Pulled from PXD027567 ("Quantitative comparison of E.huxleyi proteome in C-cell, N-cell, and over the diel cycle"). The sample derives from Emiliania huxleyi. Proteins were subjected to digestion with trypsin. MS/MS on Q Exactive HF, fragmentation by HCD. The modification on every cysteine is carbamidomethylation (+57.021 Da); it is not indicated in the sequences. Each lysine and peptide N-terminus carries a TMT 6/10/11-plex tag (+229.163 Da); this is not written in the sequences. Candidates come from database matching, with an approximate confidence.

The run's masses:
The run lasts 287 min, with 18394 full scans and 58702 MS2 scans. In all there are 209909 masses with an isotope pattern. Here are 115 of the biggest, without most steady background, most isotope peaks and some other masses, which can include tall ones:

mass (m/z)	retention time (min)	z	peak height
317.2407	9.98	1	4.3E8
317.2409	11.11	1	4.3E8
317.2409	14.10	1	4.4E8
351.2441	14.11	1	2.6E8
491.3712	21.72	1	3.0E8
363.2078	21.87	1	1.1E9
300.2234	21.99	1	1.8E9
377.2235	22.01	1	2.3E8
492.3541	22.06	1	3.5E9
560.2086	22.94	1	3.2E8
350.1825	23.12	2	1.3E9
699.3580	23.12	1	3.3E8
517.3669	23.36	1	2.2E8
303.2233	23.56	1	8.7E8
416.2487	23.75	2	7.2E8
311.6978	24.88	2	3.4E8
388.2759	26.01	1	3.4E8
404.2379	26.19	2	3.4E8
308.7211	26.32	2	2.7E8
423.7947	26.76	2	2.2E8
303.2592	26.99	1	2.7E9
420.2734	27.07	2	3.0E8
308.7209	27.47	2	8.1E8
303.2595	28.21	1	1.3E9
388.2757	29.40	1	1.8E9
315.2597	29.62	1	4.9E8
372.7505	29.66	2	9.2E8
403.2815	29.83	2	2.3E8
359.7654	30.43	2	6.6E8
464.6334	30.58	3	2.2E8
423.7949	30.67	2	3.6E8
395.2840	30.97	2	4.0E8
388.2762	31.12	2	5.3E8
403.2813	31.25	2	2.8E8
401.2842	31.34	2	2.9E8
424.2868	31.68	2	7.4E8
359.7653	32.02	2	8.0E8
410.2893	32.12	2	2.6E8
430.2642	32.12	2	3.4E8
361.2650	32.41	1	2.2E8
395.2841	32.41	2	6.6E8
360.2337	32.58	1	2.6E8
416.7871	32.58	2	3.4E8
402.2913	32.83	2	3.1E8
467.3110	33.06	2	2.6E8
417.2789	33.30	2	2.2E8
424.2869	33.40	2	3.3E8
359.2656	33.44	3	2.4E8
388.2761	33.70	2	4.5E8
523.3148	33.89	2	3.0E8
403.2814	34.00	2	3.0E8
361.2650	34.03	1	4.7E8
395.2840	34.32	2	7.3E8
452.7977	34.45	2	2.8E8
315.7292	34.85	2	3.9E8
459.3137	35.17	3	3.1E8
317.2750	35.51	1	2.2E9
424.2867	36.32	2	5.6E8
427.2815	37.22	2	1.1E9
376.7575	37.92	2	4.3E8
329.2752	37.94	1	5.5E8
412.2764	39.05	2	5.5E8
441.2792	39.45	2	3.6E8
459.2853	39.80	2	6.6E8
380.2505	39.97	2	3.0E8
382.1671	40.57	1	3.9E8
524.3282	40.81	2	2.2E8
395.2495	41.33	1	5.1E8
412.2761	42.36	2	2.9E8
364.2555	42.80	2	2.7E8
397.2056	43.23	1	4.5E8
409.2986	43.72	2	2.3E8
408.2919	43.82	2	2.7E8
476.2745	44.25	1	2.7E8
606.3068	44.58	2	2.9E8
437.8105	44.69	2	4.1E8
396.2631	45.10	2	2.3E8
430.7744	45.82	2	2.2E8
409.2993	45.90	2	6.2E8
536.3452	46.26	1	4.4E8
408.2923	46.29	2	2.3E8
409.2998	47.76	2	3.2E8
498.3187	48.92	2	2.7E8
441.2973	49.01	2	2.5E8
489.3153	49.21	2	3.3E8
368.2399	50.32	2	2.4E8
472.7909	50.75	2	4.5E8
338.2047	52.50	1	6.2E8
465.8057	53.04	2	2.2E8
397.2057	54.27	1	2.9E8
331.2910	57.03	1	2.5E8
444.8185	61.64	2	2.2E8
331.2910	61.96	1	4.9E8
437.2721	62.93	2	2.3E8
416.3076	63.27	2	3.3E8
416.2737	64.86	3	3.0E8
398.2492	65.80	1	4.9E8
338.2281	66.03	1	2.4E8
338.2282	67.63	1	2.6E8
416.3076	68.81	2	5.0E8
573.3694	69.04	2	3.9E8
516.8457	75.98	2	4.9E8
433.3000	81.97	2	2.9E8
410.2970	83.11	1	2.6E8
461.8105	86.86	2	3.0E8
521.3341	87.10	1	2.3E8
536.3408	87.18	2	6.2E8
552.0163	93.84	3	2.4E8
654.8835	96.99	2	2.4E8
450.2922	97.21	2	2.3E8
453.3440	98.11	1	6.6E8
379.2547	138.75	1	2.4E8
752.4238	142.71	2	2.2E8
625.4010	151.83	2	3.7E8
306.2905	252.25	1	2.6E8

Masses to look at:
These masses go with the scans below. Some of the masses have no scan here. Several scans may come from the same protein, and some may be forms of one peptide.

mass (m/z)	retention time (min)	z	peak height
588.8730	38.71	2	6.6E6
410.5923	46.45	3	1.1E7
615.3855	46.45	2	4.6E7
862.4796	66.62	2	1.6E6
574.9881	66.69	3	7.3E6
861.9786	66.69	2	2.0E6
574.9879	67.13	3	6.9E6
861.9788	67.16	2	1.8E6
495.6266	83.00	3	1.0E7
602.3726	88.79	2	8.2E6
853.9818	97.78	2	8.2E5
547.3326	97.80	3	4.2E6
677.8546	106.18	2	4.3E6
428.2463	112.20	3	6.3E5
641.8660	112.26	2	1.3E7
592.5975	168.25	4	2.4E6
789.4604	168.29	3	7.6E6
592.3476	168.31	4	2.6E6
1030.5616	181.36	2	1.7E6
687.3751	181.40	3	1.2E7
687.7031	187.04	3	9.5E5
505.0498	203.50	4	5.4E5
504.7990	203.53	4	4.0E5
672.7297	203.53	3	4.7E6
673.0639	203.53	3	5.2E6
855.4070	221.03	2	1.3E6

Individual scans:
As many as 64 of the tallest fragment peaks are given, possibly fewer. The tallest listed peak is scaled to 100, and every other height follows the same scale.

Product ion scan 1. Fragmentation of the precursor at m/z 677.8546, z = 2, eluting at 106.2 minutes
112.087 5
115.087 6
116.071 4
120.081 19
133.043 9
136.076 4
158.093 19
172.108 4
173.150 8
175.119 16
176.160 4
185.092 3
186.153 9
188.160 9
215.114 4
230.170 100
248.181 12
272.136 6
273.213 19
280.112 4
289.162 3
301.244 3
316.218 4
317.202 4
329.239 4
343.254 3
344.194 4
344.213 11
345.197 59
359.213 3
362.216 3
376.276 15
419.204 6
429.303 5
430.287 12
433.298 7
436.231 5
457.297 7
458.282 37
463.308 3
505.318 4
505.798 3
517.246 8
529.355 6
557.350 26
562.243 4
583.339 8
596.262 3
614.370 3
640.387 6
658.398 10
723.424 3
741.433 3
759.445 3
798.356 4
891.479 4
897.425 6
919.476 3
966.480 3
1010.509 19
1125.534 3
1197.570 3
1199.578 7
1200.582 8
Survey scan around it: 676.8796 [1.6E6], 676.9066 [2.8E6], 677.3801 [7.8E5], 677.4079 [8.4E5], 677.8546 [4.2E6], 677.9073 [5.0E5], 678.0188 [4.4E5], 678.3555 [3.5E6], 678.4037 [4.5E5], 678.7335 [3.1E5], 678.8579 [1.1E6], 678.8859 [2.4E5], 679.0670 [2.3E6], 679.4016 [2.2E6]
Assignments: 175.119 (y1); 289.162 (y3); 436.231 (y4); 596.262 (y5); 798.356 (y7); 897.425 (y8); 1010.509 (y9); 345.197 (b1); 458.282 (b2); 557.350 (b3); 658.398 (b4); 759.445 (b5); 919.476 (b6); 158.093 (y1-NH3); 215.114 (y2-NH3); 272.136 (y3-NH3); 419.204 (y4-NH3); 640.387 (b4-H2O); 741.433 (b5-H2O); 317.202 (a1); 430.287 (a2); 529.355 (a3); 891.479 (a6); 112.087 (immonium R-NH3); 120.081 (immonium F); 133.043 (immonium C(cam)); 230.170 (cleaved tag)
Peptide candidates: {"DLVTTCFGGR": 0.99}
From: Glycerol-3-phosphate dehydrogenase [NAD(+)] (EHUX00137_LOCUS27925, A0A7S3WNR7)

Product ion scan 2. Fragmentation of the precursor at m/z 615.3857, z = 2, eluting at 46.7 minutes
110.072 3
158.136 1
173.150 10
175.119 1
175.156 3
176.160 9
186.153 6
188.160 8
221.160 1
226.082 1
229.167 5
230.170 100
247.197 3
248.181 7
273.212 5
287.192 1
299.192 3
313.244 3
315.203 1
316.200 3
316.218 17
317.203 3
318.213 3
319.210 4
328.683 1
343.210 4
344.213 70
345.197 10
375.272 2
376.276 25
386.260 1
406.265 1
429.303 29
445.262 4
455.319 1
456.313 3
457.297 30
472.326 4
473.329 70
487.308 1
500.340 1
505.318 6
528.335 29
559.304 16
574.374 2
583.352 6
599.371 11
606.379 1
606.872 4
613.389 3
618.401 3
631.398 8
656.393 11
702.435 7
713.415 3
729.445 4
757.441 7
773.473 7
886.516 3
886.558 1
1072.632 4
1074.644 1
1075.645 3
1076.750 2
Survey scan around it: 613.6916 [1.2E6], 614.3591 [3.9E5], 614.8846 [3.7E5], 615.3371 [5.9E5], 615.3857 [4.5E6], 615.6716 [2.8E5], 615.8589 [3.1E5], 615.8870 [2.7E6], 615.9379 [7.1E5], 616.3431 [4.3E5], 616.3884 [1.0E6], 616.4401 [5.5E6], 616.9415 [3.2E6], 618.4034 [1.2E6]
Assignments: 376.276 (y1); 473.329 (y2); 574.374 (y3); 631.398 (y4); 316.200 (y4^2); 702.435 (y5); 773.473 (y6); 886.558 (y7); 344.213 (b1); 457.297 (b2); 528.335 (b3); 599.371 (b4); 656.393 (b5); 757.441 (b6); 455.319 (y2-H2O); 613.389 (y4-H2O); 343.210 (y5-NH3^2); 316.218 (a1); 429.303 (a2); 500.340 (a3); 729.445 (a6); 606.379 (prec-H2O^2); 606.872 (prec-NH3^2); 230.170 (cleaved tag)
Peptide candidates: {"NIAAGTPK": 0.99}
From: Glycerol-3-phosphate dehydrogenase [NAD(+)] (EHUX00137_LOCUS27925, A0A7S3WNR7)

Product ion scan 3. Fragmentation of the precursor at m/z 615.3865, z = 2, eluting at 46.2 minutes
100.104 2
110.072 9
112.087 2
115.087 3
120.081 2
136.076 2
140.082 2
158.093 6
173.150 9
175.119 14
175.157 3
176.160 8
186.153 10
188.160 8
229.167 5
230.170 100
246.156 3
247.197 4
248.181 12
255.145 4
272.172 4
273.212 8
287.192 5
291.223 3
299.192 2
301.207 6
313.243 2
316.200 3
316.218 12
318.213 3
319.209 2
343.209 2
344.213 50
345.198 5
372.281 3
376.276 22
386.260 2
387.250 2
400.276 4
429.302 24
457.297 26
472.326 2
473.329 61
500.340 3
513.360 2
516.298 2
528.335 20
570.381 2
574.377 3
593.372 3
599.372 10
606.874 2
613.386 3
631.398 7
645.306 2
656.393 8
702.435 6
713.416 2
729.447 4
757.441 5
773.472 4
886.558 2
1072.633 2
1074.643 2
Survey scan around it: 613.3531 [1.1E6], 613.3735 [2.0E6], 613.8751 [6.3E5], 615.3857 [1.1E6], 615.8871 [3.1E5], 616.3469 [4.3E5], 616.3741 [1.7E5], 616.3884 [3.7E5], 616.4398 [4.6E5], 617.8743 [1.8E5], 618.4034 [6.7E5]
The same precursor as scan 2. Shared peaks include that scan's y1, y2, y3, y4, y4^2, y5, y6 and y7.
Assignments: 376.276 (y1); 473.329 (y2); 574.377 (y3); 631.398 (y4); 316.200 (y4^2); 702.435 (y5); 773.472 (y6); 886.558 (y7); 344.213 (b1); 457.297 (b2); 528.335 (b3); 599.372 (b4); 656.393 (b5); 757.441 (b6); 613.386 (y4-H2O); 343.209 (y5-NH3^2); 316.218 (a1); 429.302 (a2); 500.340 (a3); 729.447 (a6); 606.874 (prec-NH3^2); 230.170 (cleaved tag)
Peptide candidates: {"NIAAGTPK": 0.99}
From: Glycerol-3-phosphate dehydrogenase [NAD(+)] (EHUX00137_LOCUS27925, A0A7S3WNR7)

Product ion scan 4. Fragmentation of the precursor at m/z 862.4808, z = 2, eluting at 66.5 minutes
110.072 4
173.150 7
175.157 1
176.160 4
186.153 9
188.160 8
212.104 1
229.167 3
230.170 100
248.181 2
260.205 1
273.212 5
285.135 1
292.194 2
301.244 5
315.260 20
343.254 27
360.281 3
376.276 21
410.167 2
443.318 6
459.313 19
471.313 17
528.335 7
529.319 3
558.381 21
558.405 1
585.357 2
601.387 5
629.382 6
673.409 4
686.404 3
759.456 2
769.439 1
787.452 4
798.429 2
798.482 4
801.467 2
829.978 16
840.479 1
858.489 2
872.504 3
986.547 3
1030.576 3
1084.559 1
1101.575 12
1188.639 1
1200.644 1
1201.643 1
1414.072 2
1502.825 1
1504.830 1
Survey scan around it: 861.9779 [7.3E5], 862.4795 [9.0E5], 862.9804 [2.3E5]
Assignments: 376.276 (y1); 343.254 (b1); 471.313 (b2); 528.335 (b3); 629.382 (b4); 686.404 (b5); 787.452 (b6); 858.489 (b7); 986.547 (b8); 1101.575 (b9); 1200.644 (b10); 459.313 (y2-CH4SO); 558.381 (y3-CH4SO); 673.409 (y4-CH4SO); 801.467 (y5-CH4SO); 872.504 (y6-CH4SO); 1030.576 (y8-CH4SO); 1188.639 (y10-CH4SO); 769.439 (b6-H2O); 840.479 (b7-H2O); 315.260 (a1); 443.318 (a2); 601.387 (a4); 759.456 (a6); 829.978 (prec-CH4SO^2); 230.170 (cleaved tag); 1201.643 (b10 M+1)
Peptide candidates: {"LQGTGTAQDVM(+15.99)K at M+1": 0.99}
From: Glycerol-3-phosphate dehydrogenase [NAD(+)] (EHUX00137_LOCUS27925, A0A7S3WNR7)

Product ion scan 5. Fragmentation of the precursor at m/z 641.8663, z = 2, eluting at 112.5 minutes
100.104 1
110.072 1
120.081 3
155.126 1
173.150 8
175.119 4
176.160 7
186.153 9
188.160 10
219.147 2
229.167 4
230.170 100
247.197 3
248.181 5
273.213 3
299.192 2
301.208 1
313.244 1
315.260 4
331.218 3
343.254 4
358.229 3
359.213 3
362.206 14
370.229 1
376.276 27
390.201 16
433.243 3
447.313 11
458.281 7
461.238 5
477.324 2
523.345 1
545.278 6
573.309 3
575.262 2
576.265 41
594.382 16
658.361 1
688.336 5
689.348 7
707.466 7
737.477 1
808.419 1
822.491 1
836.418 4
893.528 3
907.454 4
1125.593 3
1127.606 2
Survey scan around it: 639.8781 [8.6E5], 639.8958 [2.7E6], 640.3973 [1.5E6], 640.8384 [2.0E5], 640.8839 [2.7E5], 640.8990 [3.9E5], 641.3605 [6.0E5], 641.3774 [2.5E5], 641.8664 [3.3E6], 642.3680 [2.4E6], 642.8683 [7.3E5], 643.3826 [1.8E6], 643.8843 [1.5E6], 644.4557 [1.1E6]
Assignments: 376.276 (y1); 447.313 (y2); 594.382 (y3); 707.466 (y4); 822.491 (y5); 893.528 (y6); 390.201 (b1); 461.238 (b2); 576.265 (b3); 689.348 (b4); 836.418 (b5); 907.454 (b6); 362.206 (a1); 433.243 (a2); 808.419 (a5); 120.081 (immonium F); 230.170 (cleaved tag)
Peptide candidates: {"CADIFAK": 0.99}
From: Glycerol-3-phosphate dehydrogenase [NAD(+)] (EHUX00137_LOCUS27925, A0A7S3WNR7)

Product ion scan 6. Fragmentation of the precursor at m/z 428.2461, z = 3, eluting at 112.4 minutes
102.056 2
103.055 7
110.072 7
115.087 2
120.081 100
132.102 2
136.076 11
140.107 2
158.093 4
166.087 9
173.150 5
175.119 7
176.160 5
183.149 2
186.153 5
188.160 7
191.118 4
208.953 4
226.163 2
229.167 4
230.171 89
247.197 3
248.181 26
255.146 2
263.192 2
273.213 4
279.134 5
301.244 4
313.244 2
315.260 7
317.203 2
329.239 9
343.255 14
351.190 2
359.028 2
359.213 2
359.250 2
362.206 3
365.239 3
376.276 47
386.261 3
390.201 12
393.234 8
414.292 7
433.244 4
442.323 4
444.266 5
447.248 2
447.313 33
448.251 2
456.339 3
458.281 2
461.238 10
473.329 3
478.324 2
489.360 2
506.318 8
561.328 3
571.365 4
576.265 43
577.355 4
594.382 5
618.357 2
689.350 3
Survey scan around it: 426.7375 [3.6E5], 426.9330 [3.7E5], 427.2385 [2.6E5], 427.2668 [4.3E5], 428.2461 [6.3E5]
Same neutral mass as scan 5, at another charge and at about the same time. Shared peaks include that scan's b1, b2, b3, b4, y1, y2 and y3.
Assignments: 376.276 (y1); 447.313 (y2); 594.382 (y3); 390.201 (b1); 461.238 (b2); 576.265 (b3); 689.350 (b4); 359.250 (y1-NH3); 577.355 (y3-NH3); 362.206 (a1); 433.244 (a2); 120.081 (immonium F); 230.171 (cleaved tag)
Peptide candidates: {"CADIFAK": 0.98}
From: Glycerol-3-phosphate dehydrogenase [NAD(+)] (EHUX00137_LOCUS27925, A0A7S3WNR7)

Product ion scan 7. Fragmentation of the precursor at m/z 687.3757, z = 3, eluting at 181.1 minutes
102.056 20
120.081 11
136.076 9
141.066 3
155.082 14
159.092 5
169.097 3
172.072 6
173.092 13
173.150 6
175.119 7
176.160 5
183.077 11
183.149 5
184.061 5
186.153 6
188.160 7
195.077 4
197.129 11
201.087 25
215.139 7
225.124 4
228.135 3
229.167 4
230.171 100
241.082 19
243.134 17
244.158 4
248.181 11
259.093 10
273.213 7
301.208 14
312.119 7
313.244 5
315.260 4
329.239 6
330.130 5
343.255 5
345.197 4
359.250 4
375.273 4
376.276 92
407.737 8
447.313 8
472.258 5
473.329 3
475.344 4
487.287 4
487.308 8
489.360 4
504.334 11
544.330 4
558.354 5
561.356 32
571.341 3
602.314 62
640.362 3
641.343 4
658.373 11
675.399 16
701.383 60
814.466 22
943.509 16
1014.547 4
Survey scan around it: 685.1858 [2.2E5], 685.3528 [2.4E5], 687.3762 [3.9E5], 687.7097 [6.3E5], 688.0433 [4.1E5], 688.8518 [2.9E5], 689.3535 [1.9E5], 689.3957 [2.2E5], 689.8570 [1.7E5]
Assignments: 376.276 (y1); 504.334 (y2); 561.356 (y3); 675.399 (y4); 301.208 (b1); 487.287 (b2); 602.314 (b3); 701.383 (b4); 814.466 (b5); 943.509 (b6); 1014.547 (b7); 359.250 (y1-NH3); 487.308 (y2-NH3); 244.158 (y2-NH3^2); 544.330 (y3-NH3); 658.373 (y4-NH3); 273.213 (a1); 172.072 (internal NG); 173.092 (internal EA-CO); 183.077 (internal EA-H2O); 201.087 (internal EA); 215.139 (internal IE-CO); 225.124 (internal IE-H2O); 228.135 (internal LN); 241.082 (internal EE-H2O); 243.134 (internal IE); 259.093 (internal EE); 312.119 (internal EAE-H2O); 330.130 (internal EAE); 102.056 (immonium E); 159.092 (immonium W); 230.171 (cleaved tag)
Peptide candidates: {"AWDVIEAEELNGQK": 0.99}
From: Glycerol-3-phosphate dehydrogenase [NAD(+)] (EHUX00137_LOCUS27925, A0A7S3WNR7)

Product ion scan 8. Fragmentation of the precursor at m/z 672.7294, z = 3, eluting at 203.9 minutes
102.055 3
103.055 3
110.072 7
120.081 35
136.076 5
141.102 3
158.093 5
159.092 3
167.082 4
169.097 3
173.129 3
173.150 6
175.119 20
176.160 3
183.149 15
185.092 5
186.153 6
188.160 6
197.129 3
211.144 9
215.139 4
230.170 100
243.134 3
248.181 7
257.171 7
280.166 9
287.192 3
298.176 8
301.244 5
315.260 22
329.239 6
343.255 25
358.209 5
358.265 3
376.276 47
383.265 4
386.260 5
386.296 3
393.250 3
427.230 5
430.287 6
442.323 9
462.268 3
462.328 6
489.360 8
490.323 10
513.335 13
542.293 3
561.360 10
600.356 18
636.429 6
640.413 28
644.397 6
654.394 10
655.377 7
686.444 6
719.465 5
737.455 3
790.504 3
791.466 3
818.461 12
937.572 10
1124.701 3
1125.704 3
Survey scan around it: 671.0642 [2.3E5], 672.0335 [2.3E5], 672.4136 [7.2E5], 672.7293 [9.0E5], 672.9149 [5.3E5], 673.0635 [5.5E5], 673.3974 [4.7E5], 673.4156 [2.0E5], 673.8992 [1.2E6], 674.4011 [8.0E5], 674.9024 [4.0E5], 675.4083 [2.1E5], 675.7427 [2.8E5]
Assignments: 376.276 (y1); 513.335 (y2); 257.171 (y2^2); 287.192 (b1); 386.260 (b2); 600.356 (b4); 818.461 (b6); 737.455 (y4-NH3); 358.265 (a2); 110.072 (immonium H); 120.081 (immonium F); 230.170 (cleaved tag)
Peptide candidates: {"GVVDAFPLFSQIHK": 0.90}
From: Glycerol-3-phosphate dehydrogenase [NAD(+)] (EHUX00137_LOCUS27925, A0A7S3WNR7)

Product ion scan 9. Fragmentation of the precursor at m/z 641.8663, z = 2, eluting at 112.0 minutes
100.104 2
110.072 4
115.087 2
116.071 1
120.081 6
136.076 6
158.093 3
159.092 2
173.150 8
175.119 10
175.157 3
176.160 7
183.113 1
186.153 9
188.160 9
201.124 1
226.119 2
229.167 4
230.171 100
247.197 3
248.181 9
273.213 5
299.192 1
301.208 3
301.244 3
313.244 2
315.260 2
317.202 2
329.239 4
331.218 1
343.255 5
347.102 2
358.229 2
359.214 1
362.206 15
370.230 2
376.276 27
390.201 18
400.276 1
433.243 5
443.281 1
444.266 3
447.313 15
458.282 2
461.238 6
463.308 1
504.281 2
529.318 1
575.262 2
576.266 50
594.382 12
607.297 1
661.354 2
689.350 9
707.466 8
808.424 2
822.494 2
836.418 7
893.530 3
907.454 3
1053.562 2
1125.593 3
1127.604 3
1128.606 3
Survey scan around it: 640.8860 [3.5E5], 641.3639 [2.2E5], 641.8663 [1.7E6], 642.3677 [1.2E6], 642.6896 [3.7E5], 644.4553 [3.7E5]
The same precursor as scan 5. Shared peaks include that scan's b5, b6, y1, y2, y3, y4, y5 and y6.
Assignments: 376.276 (y1); 447.313 (y2); 594.382 (y3); 707.466 (y4); 822.494 (y5); 893.530 (y6); 390.201 (b1); 461.238 (b2); 576.266 (b3); 689.350 (b4); 836.418 (b5); 907.454 (b6); 362.206 (a1); 433.243 (a2); 661.354 (a4); 808.424 (a5); 120.081 (immonium F); 230.171 (cleaved tag)
Peptide candidates: {"CADIFAK": 0.99}
From: Glycerol-3-phosphate dehydrogenase [NAD(+)] (EHUX00137_LOCUS27925, A0A7S3WNR7)

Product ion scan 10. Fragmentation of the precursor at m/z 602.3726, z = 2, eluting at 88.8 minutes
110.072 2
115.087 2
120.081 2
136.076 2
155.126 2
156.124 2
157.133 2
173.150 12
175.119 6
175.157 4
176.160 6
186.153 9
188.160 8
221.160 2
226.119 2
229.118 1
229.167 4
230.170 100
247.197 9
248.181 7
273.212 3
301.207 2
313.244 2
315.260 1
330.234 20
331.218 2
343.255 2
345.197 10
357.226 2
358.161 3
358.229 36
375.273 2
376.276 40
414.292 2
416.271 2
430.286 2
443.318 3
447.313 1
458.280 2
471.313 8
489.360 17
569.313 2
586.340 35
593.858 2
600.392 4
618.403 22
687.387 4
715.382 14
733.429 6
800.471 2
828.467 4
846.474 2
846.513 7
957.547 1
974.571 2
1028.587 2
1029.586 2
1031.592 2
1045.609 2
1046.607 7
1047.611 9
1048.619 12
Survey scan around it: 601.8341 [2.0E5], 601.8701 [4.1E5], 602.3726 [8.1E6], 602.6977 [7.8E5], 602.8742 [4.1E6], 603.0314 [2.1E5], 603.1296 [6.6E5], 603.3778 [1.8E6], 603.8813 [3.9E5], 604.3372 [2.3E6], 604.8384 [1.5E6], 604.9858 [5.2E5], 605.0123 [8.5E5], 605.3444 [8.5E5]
Assignments: nothing assigned
Peptide candidates: unidentified

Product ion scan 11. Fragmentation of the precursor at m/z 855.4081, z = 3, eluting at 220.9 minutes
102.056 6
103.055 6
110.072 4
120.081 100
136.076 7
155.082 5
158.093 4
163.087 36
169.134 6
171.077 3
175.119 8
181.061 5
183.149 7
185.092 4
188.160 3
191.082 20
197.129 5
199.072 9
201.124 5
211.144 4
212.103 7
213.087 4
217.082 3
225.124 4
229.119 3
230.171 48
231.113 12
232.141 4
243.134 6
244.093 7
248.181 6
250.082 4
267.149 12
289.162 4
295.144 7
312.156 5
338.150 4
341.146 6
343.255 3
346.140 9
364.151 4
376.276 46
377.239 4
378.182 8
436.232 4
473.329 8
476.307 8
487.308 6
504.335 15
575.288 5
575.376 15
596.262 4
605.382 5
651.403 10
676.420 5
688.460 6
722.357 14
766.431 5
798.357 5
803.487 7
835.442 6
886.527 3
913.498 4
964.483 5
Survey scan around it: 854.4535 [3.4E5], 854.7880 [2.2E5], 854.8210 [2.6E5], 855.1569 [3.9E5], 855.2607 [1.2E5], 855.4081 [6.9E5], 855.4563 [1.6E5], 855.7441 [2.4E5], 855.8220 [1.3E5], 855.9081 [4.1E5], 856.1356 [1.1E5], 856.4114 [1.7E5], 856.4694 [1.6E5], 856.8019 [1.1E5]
Assignments: 175.119 (y1); 232.141 (y2); 289.162 (y3); 436.232 (y4); 596.262 (y5); 798.357 (y7); 575.288 (b3); 722.357 (b4); 835.442 (b5); 964.483 (b6); 158.093 (y1-NH3); 102.056 (immonium E); 120.081 (immonium F); 230.171 (cleaved tag)
Peptide candidates: {"DETFLESCGVADLVTTCFGGR at M+1": 0.95}
From: Glycerol-3-phosphate dehydrogenase [NAD(+)] (EHUX00137_LOCUS27925, A0A7S3WNR7)

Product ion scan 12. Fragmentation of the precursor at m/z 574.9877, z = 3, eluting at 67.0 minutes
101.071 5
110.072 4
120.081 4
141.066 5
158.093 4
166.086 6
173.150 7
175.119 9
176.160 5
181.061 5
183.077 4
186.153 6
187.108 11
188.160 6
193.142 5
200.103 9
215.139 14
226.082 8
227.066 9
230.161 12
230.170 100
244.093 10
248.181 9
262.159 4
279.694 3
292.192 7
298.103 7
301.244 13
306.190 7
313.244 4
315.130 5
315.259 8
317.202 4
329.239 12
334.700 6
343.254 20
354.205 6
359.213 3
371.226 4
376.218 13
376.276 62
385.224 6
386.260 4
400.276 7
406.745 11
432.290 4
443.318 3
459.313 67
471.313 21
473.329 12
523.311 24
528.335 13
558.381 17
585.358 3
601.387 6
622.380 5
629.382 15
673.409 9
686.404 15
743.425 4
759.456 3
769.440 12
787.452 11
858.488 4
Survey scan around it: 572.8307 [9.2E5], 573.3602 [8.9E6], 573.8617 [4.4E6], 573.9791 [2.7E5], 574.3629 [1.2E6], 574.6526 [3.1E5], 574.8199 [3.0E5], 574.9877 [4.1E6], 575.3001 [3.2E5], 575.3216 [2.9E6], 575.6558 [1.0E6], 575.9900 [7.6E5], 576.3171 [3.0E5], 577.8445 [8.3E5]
Assignments: 376.276 (y1); 523.311 (y2); 262.159 (y2^2); 622.380 (y3); 343.254 (b1); 471.313 (b2); 528.335 (b3); 629.382 (b4); 686.404 (b5); 787.452 (b6); 858.488 (b7); 459.313 (y2-CH4SO); 230.161 (y2-CH4SO^2); 558.381 (y3-CH4SO); 673.409 (y4-CH4SO); 769.440 (b6-H2O); 315.259 (a1); 443.318 (a2); 601.387 (a4); 759.456 (a6); 315.130 (internal AQD); 101.071 (immonium Q); 230.170 (cleaved tag)
Peptide candidates: {"LQGTGTAQDVM(+15.99)K": 0.99}
From: Glycerol-3-phosphate dehydrogenase [NAD(+)] (EHUX00137_LOCUS27925, A0A7S3WNR7)

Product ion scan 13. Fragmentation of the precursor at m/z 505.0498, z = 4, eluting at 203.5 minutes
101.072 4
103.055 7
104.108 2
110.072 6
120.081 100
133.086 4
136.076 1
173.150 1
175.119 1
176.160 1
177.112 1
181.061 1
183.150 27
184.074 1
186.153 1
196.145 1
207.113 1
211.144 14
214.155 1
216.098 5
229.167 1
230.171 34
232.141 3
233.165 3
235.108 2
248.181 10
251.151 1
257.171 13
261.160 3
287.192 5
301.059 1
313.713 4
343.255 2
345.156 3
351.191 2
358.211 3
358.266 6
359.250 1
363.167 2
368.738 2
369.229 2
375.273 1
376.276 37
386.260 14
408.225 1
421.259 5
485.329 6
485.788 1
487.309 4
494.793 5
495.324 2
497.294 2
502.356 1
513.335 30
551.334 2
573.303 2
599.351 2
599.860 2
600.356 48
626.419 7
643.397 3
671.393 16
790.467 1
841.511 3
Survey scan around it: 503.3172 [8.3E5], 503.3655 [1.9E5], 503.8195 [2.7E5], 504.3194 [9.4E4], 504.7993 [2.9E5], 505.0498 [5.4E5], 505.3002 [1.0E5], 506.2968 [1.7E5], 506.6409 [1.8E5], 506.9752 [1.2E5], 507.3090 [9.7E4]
Assignments: 376.276 (y1); 513.335 (y2); 257.171 (y2^2); 626.419 (y3); 313.713 (y3^2); 841.511 (y5); 421.259 (y5^2); 494.793 (y6^2); 551.334 (y7^2); 599.860 (y8^2); 287.192 (b1); 386.260 (b2); 485.329 (b3); 600.356 (b4); 671.393 (b5); 359.250 (y1-NH3); 495.324 (y2-H2O); 369.229 (y4-NH3^2); 485.788 (y6-H2O^2); 358.266 (a2); 643.397 (a5); 183.150 (internal PL-CO); 207.113 (internal FS-CO); 211.144 (internal PL); 216.098 (internal SQ); 233.165 (internal LF-CO); 235.108 (internal FS); 251.151 (internal IH); 261.160 (internal LF); 345.156 (internal FSQ-H2O); 358.211 (internal FPL); 363.167 (internal FSQ); 573.303 (internal PLFSQ); 101.072 (immonium Q); 110.072 (immonium H); 120.081 (immonium F); 230.171 (cleaved tag)
Peptide candidates: {"GVVDAFPLFSQIHK at M+1": 0.99}
From: Glycerol-3-phosphate dehydrogenase [NAD(+)] (EHUX00137_LOCUS27925, A0A7S3WNR7)

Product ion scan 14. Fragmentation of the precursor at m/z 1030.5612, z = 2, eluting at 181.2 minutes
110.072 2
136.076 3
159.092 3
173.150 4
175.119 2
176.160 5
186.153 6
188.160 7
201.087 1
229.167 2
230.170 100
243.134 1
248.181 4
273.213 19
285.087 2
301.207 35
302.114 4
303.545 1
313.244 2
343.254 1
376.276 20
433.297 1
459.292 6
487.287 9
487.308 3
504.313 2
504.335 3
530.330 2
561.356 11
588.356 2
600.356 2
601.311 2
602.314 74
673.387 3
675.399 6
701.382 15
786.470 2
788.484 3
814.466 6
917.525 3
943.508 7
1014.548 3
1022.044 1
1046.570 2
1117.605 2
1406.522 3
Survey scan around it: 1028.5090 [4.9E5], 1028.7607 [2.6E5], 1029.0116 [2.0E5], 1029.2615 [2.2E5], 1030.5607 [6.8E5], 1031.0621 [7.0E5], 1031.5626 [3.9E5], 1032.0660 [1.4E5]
Same neutral mass as scan 7, in a different charge state and at about the same time. The peaks in common include scan 7's b4, b5, b6, b7, y1, y2, y3 and y4.
Assignments: 376.276 (y1); 504.335 (y2); 561.356 (y3); 675.399 (y4); 788.484 (y5); 917.525 (y6); 1046.570 (y7); 1117.605 (y8); 301.207 (b1); 487.287 (b2); 602.314 (b3); 701.382 (b4); 814.466 (b5); 943.508 (b6); 1014.548 (b7); 487.308 (y2-NH3); 273.213 (a1); 459.292 (a2); 673.387 (a4); 786.470 (a5); 1022.044 (prec-NH3^2); 201.087 (internal EA); 243.134 (internal IE); 302.114 (internal WD); 159.092 (immonium W); 230.170 (cleaved tag)
Peptide candidates: {"AWDVIEAEELNGQK": 0.99}
From: Glycerol-3-phosphate dehydrogenase [NAD(+)] (EHUX00137_LOCUS27925, A0A7S3WNR7)

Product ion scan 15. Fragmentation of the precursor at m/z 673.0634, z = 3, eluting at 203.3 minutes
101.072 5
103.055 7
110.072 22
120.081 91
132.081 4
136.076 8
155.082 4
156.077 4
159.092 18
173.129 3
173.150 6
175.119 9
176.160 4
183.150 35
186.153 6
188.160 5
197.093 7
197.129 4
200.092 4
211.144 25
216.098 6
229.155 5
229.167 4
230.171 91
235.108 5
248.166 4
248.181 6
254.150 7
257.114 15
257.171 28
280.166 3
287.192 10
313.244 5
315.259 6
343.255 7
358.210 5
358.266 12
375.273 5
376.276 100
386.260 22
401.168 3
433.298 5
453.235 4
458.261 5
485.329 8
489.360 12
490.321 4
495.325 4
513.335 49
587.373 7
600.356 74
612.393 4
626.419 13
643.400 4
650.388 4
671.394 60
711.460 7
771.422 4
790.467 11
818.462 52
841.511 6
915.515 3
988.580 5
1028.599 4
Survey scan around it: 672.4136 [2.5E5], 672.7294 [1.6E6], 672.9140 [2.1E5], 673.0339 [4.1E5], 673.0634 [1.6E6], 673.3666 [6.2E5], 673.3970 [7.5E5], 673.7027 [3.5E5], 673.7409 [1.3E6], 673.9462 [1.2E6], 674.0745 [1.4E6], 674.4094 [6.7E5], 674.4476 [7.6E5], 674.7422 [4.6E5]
Assignments: 376.276 (y1); 513.335 (y2); 257.171 (y2^2); 626.419 (y3); 841.511 (y5); 988.580 (y6); 287.192 (b1); 386.260 (b2); 485.329 (b3); 600.356 (b4); 671.394 (b5); 818.462 (b6); 915.515 (b7); 1028.599 (b8); 495.325 (y2-H2O); 358.266 (a2); 643.400 (a5); 790.467 (a6); 183.150 (internal PL-CO); 211.144 (internal PL); 216.098 (internal SQ); 235.108 (internal FS); 358.210 (internal FPL); 101.072 (immonium Q); 110.072 (immonium H); 120.081 (immonium F); 230.171 (cleaved tag)
Peptide candidates: {"GVVDAFPLFSQIHK at M+1": 0.99}
From: Glycerol-3-phosphate dehydrogenase [NAD(+)] (EHUX00137_LOCUS27925, A0A7S3WNR7)

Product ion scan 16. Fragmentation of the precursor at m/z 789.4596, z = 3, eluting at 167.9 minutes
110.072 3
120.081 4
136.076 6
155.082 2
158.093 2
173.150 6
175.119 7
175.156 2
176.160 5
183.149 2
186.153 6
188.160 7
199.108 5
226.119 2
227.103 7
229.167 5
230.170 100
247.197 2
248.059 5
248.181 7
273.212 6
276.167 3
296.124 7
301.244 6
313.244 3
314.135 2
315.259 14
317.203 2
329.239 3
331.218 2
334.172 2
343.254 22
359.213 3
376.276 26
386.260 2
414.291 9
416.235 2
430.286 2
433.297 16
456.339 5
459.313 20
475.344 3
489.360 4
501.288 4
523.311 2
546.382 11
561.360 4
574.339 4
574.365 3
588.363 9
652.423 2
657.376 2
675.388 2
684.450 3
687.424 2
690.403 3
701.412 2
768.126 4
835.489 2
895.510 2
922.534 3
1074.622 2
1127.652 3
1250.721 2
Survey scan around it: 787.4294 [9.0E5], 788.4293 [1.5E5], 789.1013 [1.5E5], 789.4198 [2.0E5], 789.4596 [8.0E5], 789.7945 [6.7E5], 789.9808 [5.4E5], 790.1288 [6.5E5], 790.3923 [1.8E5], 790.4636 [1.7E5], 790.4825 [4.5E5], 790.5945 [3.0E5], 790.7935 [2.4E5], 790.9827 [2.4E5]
Assignments: 376.276 (y1); 523.311 (y2); 343.254 (b1); 414.291 (b2); 561.360 (b3); 690.403 (b4); 588.363 (b7^2); 701.412 (b9^2); 922.534 (b13^2); 459.313 (y2-CH4SO); 574.339 (y3-CH4SO); 687.424 (y4-CH4SO); 1127.652 (y8-CH4SO); 315.259 (a1); 768.126 (prec-CH4SO^3); 120.081 (immonium F); 230.170 (cleaved tag)
Peptide candidates: {"IAFEGAKPETIIDM(+15.99)K": 0.99}
From: Glycerol-3-phosphate dehydrogenase [NAD(+)] (EHUX00137_LOCUS27925, A0A7S3WNR7)

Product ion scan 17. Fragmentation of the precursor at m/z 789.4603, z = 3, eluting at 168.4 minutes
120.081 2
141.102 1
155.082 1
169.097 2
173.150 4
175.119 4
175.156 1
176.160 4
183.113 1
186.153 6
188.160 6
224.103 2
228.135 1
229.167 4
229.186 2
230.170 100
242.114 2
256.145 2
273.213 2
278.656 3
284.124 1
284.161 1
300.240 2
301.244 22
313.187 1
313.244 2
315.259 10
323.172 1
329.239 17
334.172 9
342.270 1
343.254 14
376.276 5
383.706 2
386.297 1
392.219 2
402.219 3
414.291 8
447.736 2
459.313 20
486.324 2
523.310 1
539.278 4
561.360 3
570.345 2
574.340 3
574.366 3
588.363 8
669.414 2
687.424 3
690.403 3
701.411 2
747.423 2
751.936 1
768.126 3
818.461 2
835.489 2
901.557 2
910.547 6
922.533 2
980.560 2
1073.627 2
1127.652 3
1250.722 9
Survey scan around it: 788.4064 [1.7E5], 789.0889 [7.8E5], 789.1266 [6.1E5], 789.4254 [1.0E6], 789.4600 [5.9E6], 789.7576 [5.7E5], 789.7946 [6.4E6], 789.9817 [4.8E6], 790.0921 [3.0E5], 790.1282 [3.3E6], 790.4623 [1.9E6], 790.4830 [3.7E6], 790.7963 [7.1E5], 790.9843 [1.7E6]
Same precursor as scan 16. Recurring here: that scan's b2, b3, b4, b7^2, b9^2, b13^2, y1 and y2.
Assignments: 376.276 (y1); 523.310 (y2); 343.254 (b1); 414.291 (b2); 561.360 (b3); 690.403 (b4); 747.423 (b5); 818.461 (b6); 588.363 (b7^2); 701.411 (b9^2); 751.936 (b10^2); 922.533 (b13^2); 459.313 (y2-CH4SO); 574.340 (y3-CH4SO); 687.424 (y4-CH4SO); 901.557 (y6-CH4SO); 1127.652 (y8-CH4SO); 315.259 (a1); 386.297 (a2); 768.126 (prec-CH4SO^3); 120.081 (immonium F); 230.170 (cleaved tag)
Peptide candidates: {"IAFEGAKPETIIDM(+15.99)K": 0.99}
From: Glycerol-3-phosphate dehydrogenase [NAD(+)] (EHUX00137_LOCUS27925, A0A7S3WNR7)

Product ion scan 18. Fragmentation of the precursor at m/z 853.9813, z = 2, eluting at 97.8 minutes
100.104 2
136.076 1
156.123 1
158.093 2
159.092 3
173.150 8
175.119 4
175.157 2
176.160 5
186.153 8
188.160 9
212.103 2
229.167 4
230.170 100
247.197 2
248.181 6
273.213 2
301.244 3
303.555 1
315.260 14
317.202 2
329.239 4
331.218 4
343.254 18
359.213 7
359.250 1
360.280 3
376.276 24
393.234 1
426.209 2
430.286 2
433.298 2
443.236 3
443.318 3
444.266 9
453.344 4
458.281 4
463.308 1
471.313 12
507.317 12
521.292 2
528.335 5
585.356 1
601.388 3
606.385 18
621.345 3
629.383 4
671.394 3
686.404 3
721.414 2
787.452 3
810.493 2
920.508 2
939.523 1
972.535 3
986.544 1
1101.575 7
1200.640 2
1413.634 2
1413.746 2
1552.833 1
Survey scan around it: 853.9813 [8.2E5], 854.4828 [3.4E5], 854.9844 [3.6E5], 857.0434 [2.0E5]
Against scan 12, the neutral mass is about 15.99 Da lighter. The peaks in common include that scan's b1, b2, b3, b4, b5, b6 and y1. Shifted by that mass: that scan's y2 to 507.317, y3 to 606.385.
Assignments: 376.276 (y1); 507.317 (y2); 606.385 (y3); 721.414 (y4); 920.508 (y6); 343.254 (b1); 471.313 (b2); 528.335 (b3); 629.383 (b4); 686.404 (b5); 787.452 (b6); 986.544 (b8); 1101.575 (b9); 1200.640 (b10); 359.250 (y1-NH3); 315.260 (a1); 443.318 (a2); 601.388 (a4); 230.170 (cleaved tag)
Peptide candidates: {"LQGTGTAQDVMK": 0.99}
From: Glycerol-3-phosphate dehydrogenase [NAD(+)] (EHUX00137_LOCUS27925, A0A7S3WNR7)

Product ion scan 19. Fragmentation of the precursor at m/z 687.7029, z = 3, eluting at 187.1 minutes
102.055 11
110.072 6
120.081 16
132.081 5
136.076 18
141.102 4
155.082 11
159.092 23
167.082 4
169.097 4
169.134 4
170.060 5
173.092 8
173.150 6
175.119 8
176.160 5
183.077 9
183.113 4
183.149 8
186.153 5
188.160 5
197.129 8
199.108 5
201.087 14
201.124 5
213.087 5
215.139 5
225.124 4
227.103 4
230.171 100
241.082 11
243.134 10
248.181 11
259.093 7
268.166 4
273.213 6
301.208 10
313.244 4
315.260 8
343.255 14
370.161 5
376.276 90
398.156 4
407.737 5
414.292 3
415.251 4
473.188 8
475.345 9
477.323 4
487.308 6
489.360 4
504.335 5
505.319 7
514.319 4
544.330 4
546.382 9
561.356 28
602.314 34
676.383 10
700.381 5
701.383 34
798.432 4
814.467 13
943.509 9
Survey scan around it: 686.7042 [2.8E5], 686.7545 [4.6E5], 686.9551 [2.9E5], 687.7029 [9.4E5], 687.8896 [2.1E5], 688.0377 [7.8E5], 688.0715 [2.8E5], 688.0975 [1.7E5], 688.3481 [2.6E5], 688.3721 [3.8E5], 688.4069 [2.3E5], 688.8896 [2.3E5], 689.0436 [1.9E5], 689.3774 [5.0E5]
Against scan 14, the neutral mass is about 0.98 Da heavier. Recurring here: scan 14's b1, b3, b4, b5, b6, y1, y2 and y3. Moved by the same mass: that scan's y4 to 676.383.
Assignments: 376.276 (y1); 504.335 (y2); 561.356 (y3); 676.383 (y4); 301.208 (b1); 602.314 (b3); 701.383 (b4); 814.467 (b5); 943.509 (b6); 487.308 (y2-NH3); 544.330 (y3-NH3); 273.213 (a1); 102.055 (immonium E); 159.092 (immonium W); 230.171 (cleaved tag)
Peptide candidates: {"AWDVIEAEELN(+0.98)GQK": 0.90}
From: Glycerol-3-phosphate dehydrogenase [NAD(+)] (EHUX00137_LOCUS27925, A0A7S3WNR7)

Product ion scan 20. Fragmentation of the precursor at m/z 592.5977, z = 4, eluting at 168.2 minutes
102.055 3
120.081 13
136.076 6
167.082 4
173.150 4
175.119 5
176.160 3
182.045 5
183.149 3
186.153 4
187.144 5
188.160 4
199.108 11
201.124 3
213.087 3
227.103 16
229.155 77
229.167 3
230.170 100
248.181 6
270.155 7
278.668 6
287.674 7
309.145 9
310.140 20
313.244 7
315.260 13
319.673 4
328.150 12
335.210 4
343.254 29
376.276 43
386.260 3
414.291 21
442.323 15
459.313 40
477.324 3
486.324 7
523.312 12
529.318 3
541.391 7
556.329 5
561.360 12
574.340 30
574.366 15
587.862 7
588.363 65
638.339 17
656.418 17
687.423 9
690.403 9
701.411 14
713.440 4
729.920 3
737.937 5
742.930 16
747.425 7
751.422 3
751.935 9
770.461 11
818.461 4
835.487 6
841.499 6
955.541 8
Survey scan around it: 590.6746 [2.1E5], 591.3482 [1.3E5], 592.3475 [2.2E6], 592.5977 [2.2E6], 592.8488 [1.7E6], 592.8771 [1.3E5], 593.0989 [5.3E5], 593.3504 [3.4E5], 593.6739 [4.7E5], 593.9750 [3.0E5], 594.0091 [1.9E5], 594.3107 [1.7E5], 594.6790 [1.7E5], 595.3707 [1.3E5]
Assignments: 376.276 (y1); 523.312 (y2); 638.339 (y3); 319.673 (y3^2); 751.422 (y4); 343.254 (b1); 414.291 (b2); 561.360 (b3); 690.403 (b4); 747.425 (b5); 818.461 (b6); 588.363 (b7^2); 701.411 (b9^2); 751.935 (b10^2); 459.313 (y2-CH4SO); 574.340 (y3-CH4SO); 287.674 (y3-CH4SO^2); 687.423 (y4-CH4SO); 742.930 (b10-H2O^2); 315.260 (a1); 310.140 (internal PET-H2O); 328.150 (internal PET); 486.324 (internal GAK); 102.055 (immonium E); 120.081 (immonium F); 230.170 (cleaved tag)
Peptide candidates: {"IAFEGAKPETIIDM(+15.99)K at M+1": 0.99}
From: Glycerol-3-phosphate dehydrogenase [NAD(+)] (EHUX00137_LOCUS27925, A0A7S3WNR7)

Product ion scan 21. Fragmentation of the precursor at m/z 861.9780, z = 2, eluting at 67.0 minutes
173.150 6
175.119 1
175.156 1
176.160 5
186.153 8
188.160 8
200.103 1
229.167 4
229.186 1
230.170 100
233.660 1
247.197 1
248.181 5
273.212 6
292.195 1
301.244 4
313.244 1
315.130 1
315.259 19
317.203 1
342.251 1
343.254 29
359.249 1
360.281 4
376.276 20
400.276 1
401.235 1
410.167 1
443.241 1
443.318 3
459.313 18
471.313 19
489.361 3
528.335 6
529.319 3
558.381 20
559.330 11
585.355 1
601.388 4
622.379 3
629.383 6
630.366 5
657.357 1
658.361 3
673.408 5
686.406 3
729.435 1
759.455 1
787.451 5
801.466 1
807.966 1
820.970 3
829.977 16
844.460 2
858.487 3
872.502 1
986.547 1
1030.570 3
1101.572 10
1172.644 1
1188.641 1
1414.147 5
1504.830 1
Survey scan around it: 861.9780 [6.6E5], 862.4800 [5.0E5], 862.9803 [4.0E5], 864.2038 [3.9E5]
Same neutral mass as scan 12, in a different charge state and at about the same time. The peaks in common include that scan's b2, b3, b4, b5, b6, b7, y1 and y3.
Assignments: 376.276 (y1); 622.379 (y3); 343.254 (b1); 471.313 (b2); 528.335 (b3); 629.383 (b4); 686.406 (b5); 787.451 (b6); 858.487 (b7); 986.547 (b8); 1101.572 (b9); 359.249 (y1-NH3); 459.313 (y2-CH4SO); 558.381 (y3-CH4SO); 673.408 (y4-CH4SO); 801.466 (y5-CH4SO); 872.502 (y6-CH4SO); 1030.570 (y8-CH4SO); 1188.641 (y10-CH4SO); 315.259 (a1); 443.318 (a2); 601.388 (a4); 759.455 (a6); 829.977 (prec-CH4SO^2); 315.130 (internal AQD); 230.170 (cleaved tag)
Peptide candidates: {"LQGTGTAQDVM(+15.99)K": 0.99}
From: Glycerol-3-phosphate dehydrogenase [NAD(+)] (EHUX00137_LOCUS27925, A0A7S3WNR7)

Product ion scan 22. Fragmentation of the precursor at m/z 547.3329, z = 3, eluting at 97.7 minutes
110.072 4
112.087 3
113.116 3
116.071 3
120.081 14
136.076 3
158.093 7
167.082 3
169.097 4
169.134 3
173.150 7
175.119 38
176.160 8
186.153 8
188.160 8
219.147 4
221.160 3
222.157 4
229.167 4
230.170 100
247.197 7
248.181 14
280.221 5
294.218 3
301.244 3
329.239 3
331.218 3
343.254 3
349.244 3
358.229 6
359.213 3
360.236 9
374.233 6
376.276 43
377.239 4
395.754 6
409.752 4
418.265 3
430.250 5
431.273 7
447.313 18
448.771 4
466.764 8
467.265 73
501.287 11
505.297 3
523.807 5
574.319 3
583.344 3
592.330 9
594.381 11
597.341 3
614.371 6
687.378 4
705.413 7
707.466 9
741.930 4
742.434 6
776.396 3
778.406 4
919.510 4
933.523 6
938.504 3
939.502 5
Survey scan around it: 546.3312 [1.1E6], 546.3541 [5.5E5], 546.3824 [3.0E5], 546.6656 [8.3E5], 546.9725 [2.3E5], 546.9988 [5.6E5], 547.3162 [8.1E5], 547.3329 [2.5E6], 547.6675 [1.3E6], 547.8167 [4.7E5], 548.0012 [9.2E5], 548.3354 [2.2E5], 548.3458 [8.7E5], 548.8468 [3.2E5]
Relative to scan 5, the neutral mass is about 357.26 Da heavier. The peaks in common include scan 5's y1, y2, y3 and y4. Shifted by that mass: scan 5's b3 to 933.523 (b4 here).
Assignments: 376.276 (y1); 447.313 (y2); 594.381 (y3); 707.466 (y4); 294.218 (b1^2); 374.233 (b2^2); 409.752 (b3^2); 933.523 (b4); 467.265 (b4^2); 523.807 (b5^2); 597.341 (b6^2); 120.081 (immonium F); 230.170 (cleaved tag)
Peptide candidates: {"KCADIFAK": 0.99}
From: Glycerol-3-phosphate dehydrogenase [NAD(+)] (EHUX00137_LOCUS27925, A0A7S3WNR7)

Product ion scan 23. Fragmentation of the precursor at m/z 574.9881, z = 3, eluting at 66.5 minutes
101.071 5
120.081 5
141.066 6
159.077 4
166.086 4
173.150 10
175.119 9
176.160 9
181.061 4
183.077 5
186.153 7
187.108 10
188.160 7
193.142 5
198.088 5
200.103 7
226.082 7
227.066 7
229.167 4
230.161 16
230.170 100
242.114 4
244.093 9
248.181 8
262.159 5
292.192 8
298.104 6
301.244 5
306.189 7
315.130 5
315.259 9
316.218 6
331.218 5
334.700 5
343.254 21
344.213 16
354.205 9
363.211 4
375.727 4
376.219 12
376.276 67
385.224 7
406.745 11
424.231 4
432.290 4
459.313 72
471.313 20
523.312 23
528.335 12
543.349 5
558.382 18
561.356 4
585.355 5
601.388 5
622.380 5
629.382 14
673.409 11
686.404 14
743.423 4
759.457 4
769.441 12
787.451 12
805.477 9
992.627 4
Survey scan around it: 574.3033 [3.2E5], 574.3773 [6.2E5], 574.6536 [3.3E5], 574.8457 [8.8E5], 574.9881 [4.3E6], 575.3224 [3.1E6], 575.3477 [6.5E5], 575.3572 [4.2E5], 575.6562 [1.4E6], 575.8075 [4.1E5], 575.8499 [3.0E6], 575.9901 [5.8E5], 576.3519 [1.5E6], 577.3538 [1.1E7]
Same neutral mass as scan 21, in a different charge state. Recurring here: that scan's b1, b2, b3, b4, b5, b6, y1 and y3.
Assignments: 376.276 (y1); 523.312 (y2); 262.159 (y2^2); 622.380 (y3); 343.254 (b1); 471.313 (b2); 528.335 (b3); 629.382 (b4); 686.404 (b5); 787.451 (b6); 459.313 (y2-CH4SO); 230.161 (y2-CH4SO^2); 558.382 (y3-CH4SO); 673.409 (y4-CH4SO); 424.231 (y5-H2O^2); 769.441 (b6-H2O); 315.259 (a1); 601.388 (a4); 759.457 (a6); 315.130 (internal AQD); 101.071 (immonium Q); 230.170 (cleaved tag)
Peptide candidates: {"LQGTGTAQDVM(+15.99)K": 0.99}
From: Glycerol-3-phosphate dehydrogenase [NAD(+)] (EHUX00137_LOCUS27925, A0A7S3WNR7)

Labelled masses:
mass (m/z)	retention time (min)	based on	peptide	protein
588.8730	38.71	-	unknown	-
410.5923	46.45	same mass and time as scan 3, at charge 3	NIAAGTPK	Glycerol-3-phosphate dehydrogenase [NAD(+)] (A0A7S3WNR7)
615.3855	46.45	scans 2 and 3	NIAAGTPK	Glycerol-3-phosphate dehydrogenase [NAD(+)] (A0A7S3WNR7)
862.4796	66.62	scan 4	LQGTGTAQDVM(+15.99)K at M+1	Glycerol-3-phosphate dehydrogenase [NAD(+)] (A0A7S3WNR7)
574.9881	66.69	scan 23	LQGTGTAQDVM(+15.99)K	Glycerol-3-phosphate dehydrogenase [NAD(+)] (A0A7S3WNR7)
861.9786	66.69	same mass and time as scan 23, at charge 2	LQGTGTAQDVM(+15.99)K	Glycerol-3-phosphate dehydrogenase [NAD(+)] (A0A7S3WNR7)
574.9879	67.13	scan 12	LQGTGTAQDVM(+15.99)K	Glycerol-3-phosphate dehydrogenase [NAD(+)] (A0A7S3WNR7)
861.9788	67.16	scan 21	LQGTGTAQDVM(+15.99)K	Glycerol-3-phosphate dehydrogenase [NAD(+)] (A0A7S3WNR7)
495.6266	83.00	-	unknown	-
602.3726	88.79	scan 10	unknown	-
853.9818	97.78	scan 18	LQGTGTAQDVMK	Glycerol-3-phosphate dehydrogenase [NAD(+)] (A0A7S3WNR7)
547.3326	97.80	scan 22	KCADIFAK	Glycerol-3-phosphate dehydrogenase [NAD(+)] (A0A7S3WNR7)
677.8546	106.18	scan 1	DLVTTCFGGR	Glycerol-3-phosphate dehydrogenase [NAD(+)] (A0A7S3WNR7)
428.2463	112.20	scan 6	CADIFAK	Glycerol-3-phosphate dehydrogenase [NAD(+)] (A0A7S3WNR7)
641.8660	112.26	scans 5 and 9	CADIFAK	Glycerol-3-phosphate dehydrogenase [NAD(+)] (A0A7S3WNR7)
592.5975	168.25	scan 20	IAFEGAKPETIIDM(+15.99)K at M+1	Glycerol-3-phosphate dehydrogenase [NAD(+)] (A0A7S3WNR7)
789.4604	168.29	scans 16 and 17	IAFEGAKPETIIDM(+15.99)K	Glycerol-3-phosphate dehydrogenase [NAD(+)] (A0A7S3WNR7)
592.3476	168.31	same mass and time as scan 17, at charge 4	IAFEGAKPETIIDM(+15.99)K	Glycerol-3-phosphate dehydrogenase [NAD(+)] (A0A7S3WNR7)
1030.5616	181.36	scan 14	AWDVIEAEELNGQK	Glycerol-3-phosphate dehydrogenase [NAD(+)] (A0A7S3WNR7)
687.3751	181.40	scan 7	AWDVIEAEELNGQK	Glycerol-3-phosphate dehydrogenase [NAD(+)] (A0A7S3WNR7)
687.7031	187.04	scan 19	AWDVIEAEELN(+0.98)GQK	Glycerol-3-phosphate dehydrogenase [NAD(+)] (A0A7S3WNR7)
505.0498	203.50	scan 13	GVVDAFPLFSQIHK at M+1	Glycerol-3-phosphate dehydrogenase [NAD(+)] (A0A7S3WNR7)
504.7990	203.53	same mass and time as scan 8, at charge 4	GVVDAFPLFSQIHK	Glycerol-3-phosphate dehydrogenase [NAD(+)] (A0A7S3WNR7)
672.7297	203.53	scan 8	GVVDAFPLFSQIHK	Glycerol-3-phosphate dehydrogenase [NAD(+)] (A0A7S3WNR7)
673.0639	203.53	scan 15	GVVDAFPLFSQIHK at M+1	Glycerol-3-phosphate dehydrogenase [NAD(+)] (A0A7S3WNR7)
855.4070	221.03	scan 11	DETFLESCGVADLVTTCFGGR at M+1	Glycerol-3-phosphate dehydrogenase [NAD(+)] (A0A7S3WNR7)

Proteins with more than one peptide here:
- Scans 1, 2, 3, 4, 5, 6, 7, 8, 9, 11, 12, 13, 14, 15, 16, 17, 18, 19, 20, 21, 22 and 23: 9 peptides of Glycerol-3-phosphate dehydrogenase [NAD(+)] (EHUX00137_LOCUS27925, A0A7S3WNR7). These scans cover residues 297-317, 320-361 and 367-395 of its 400 residues.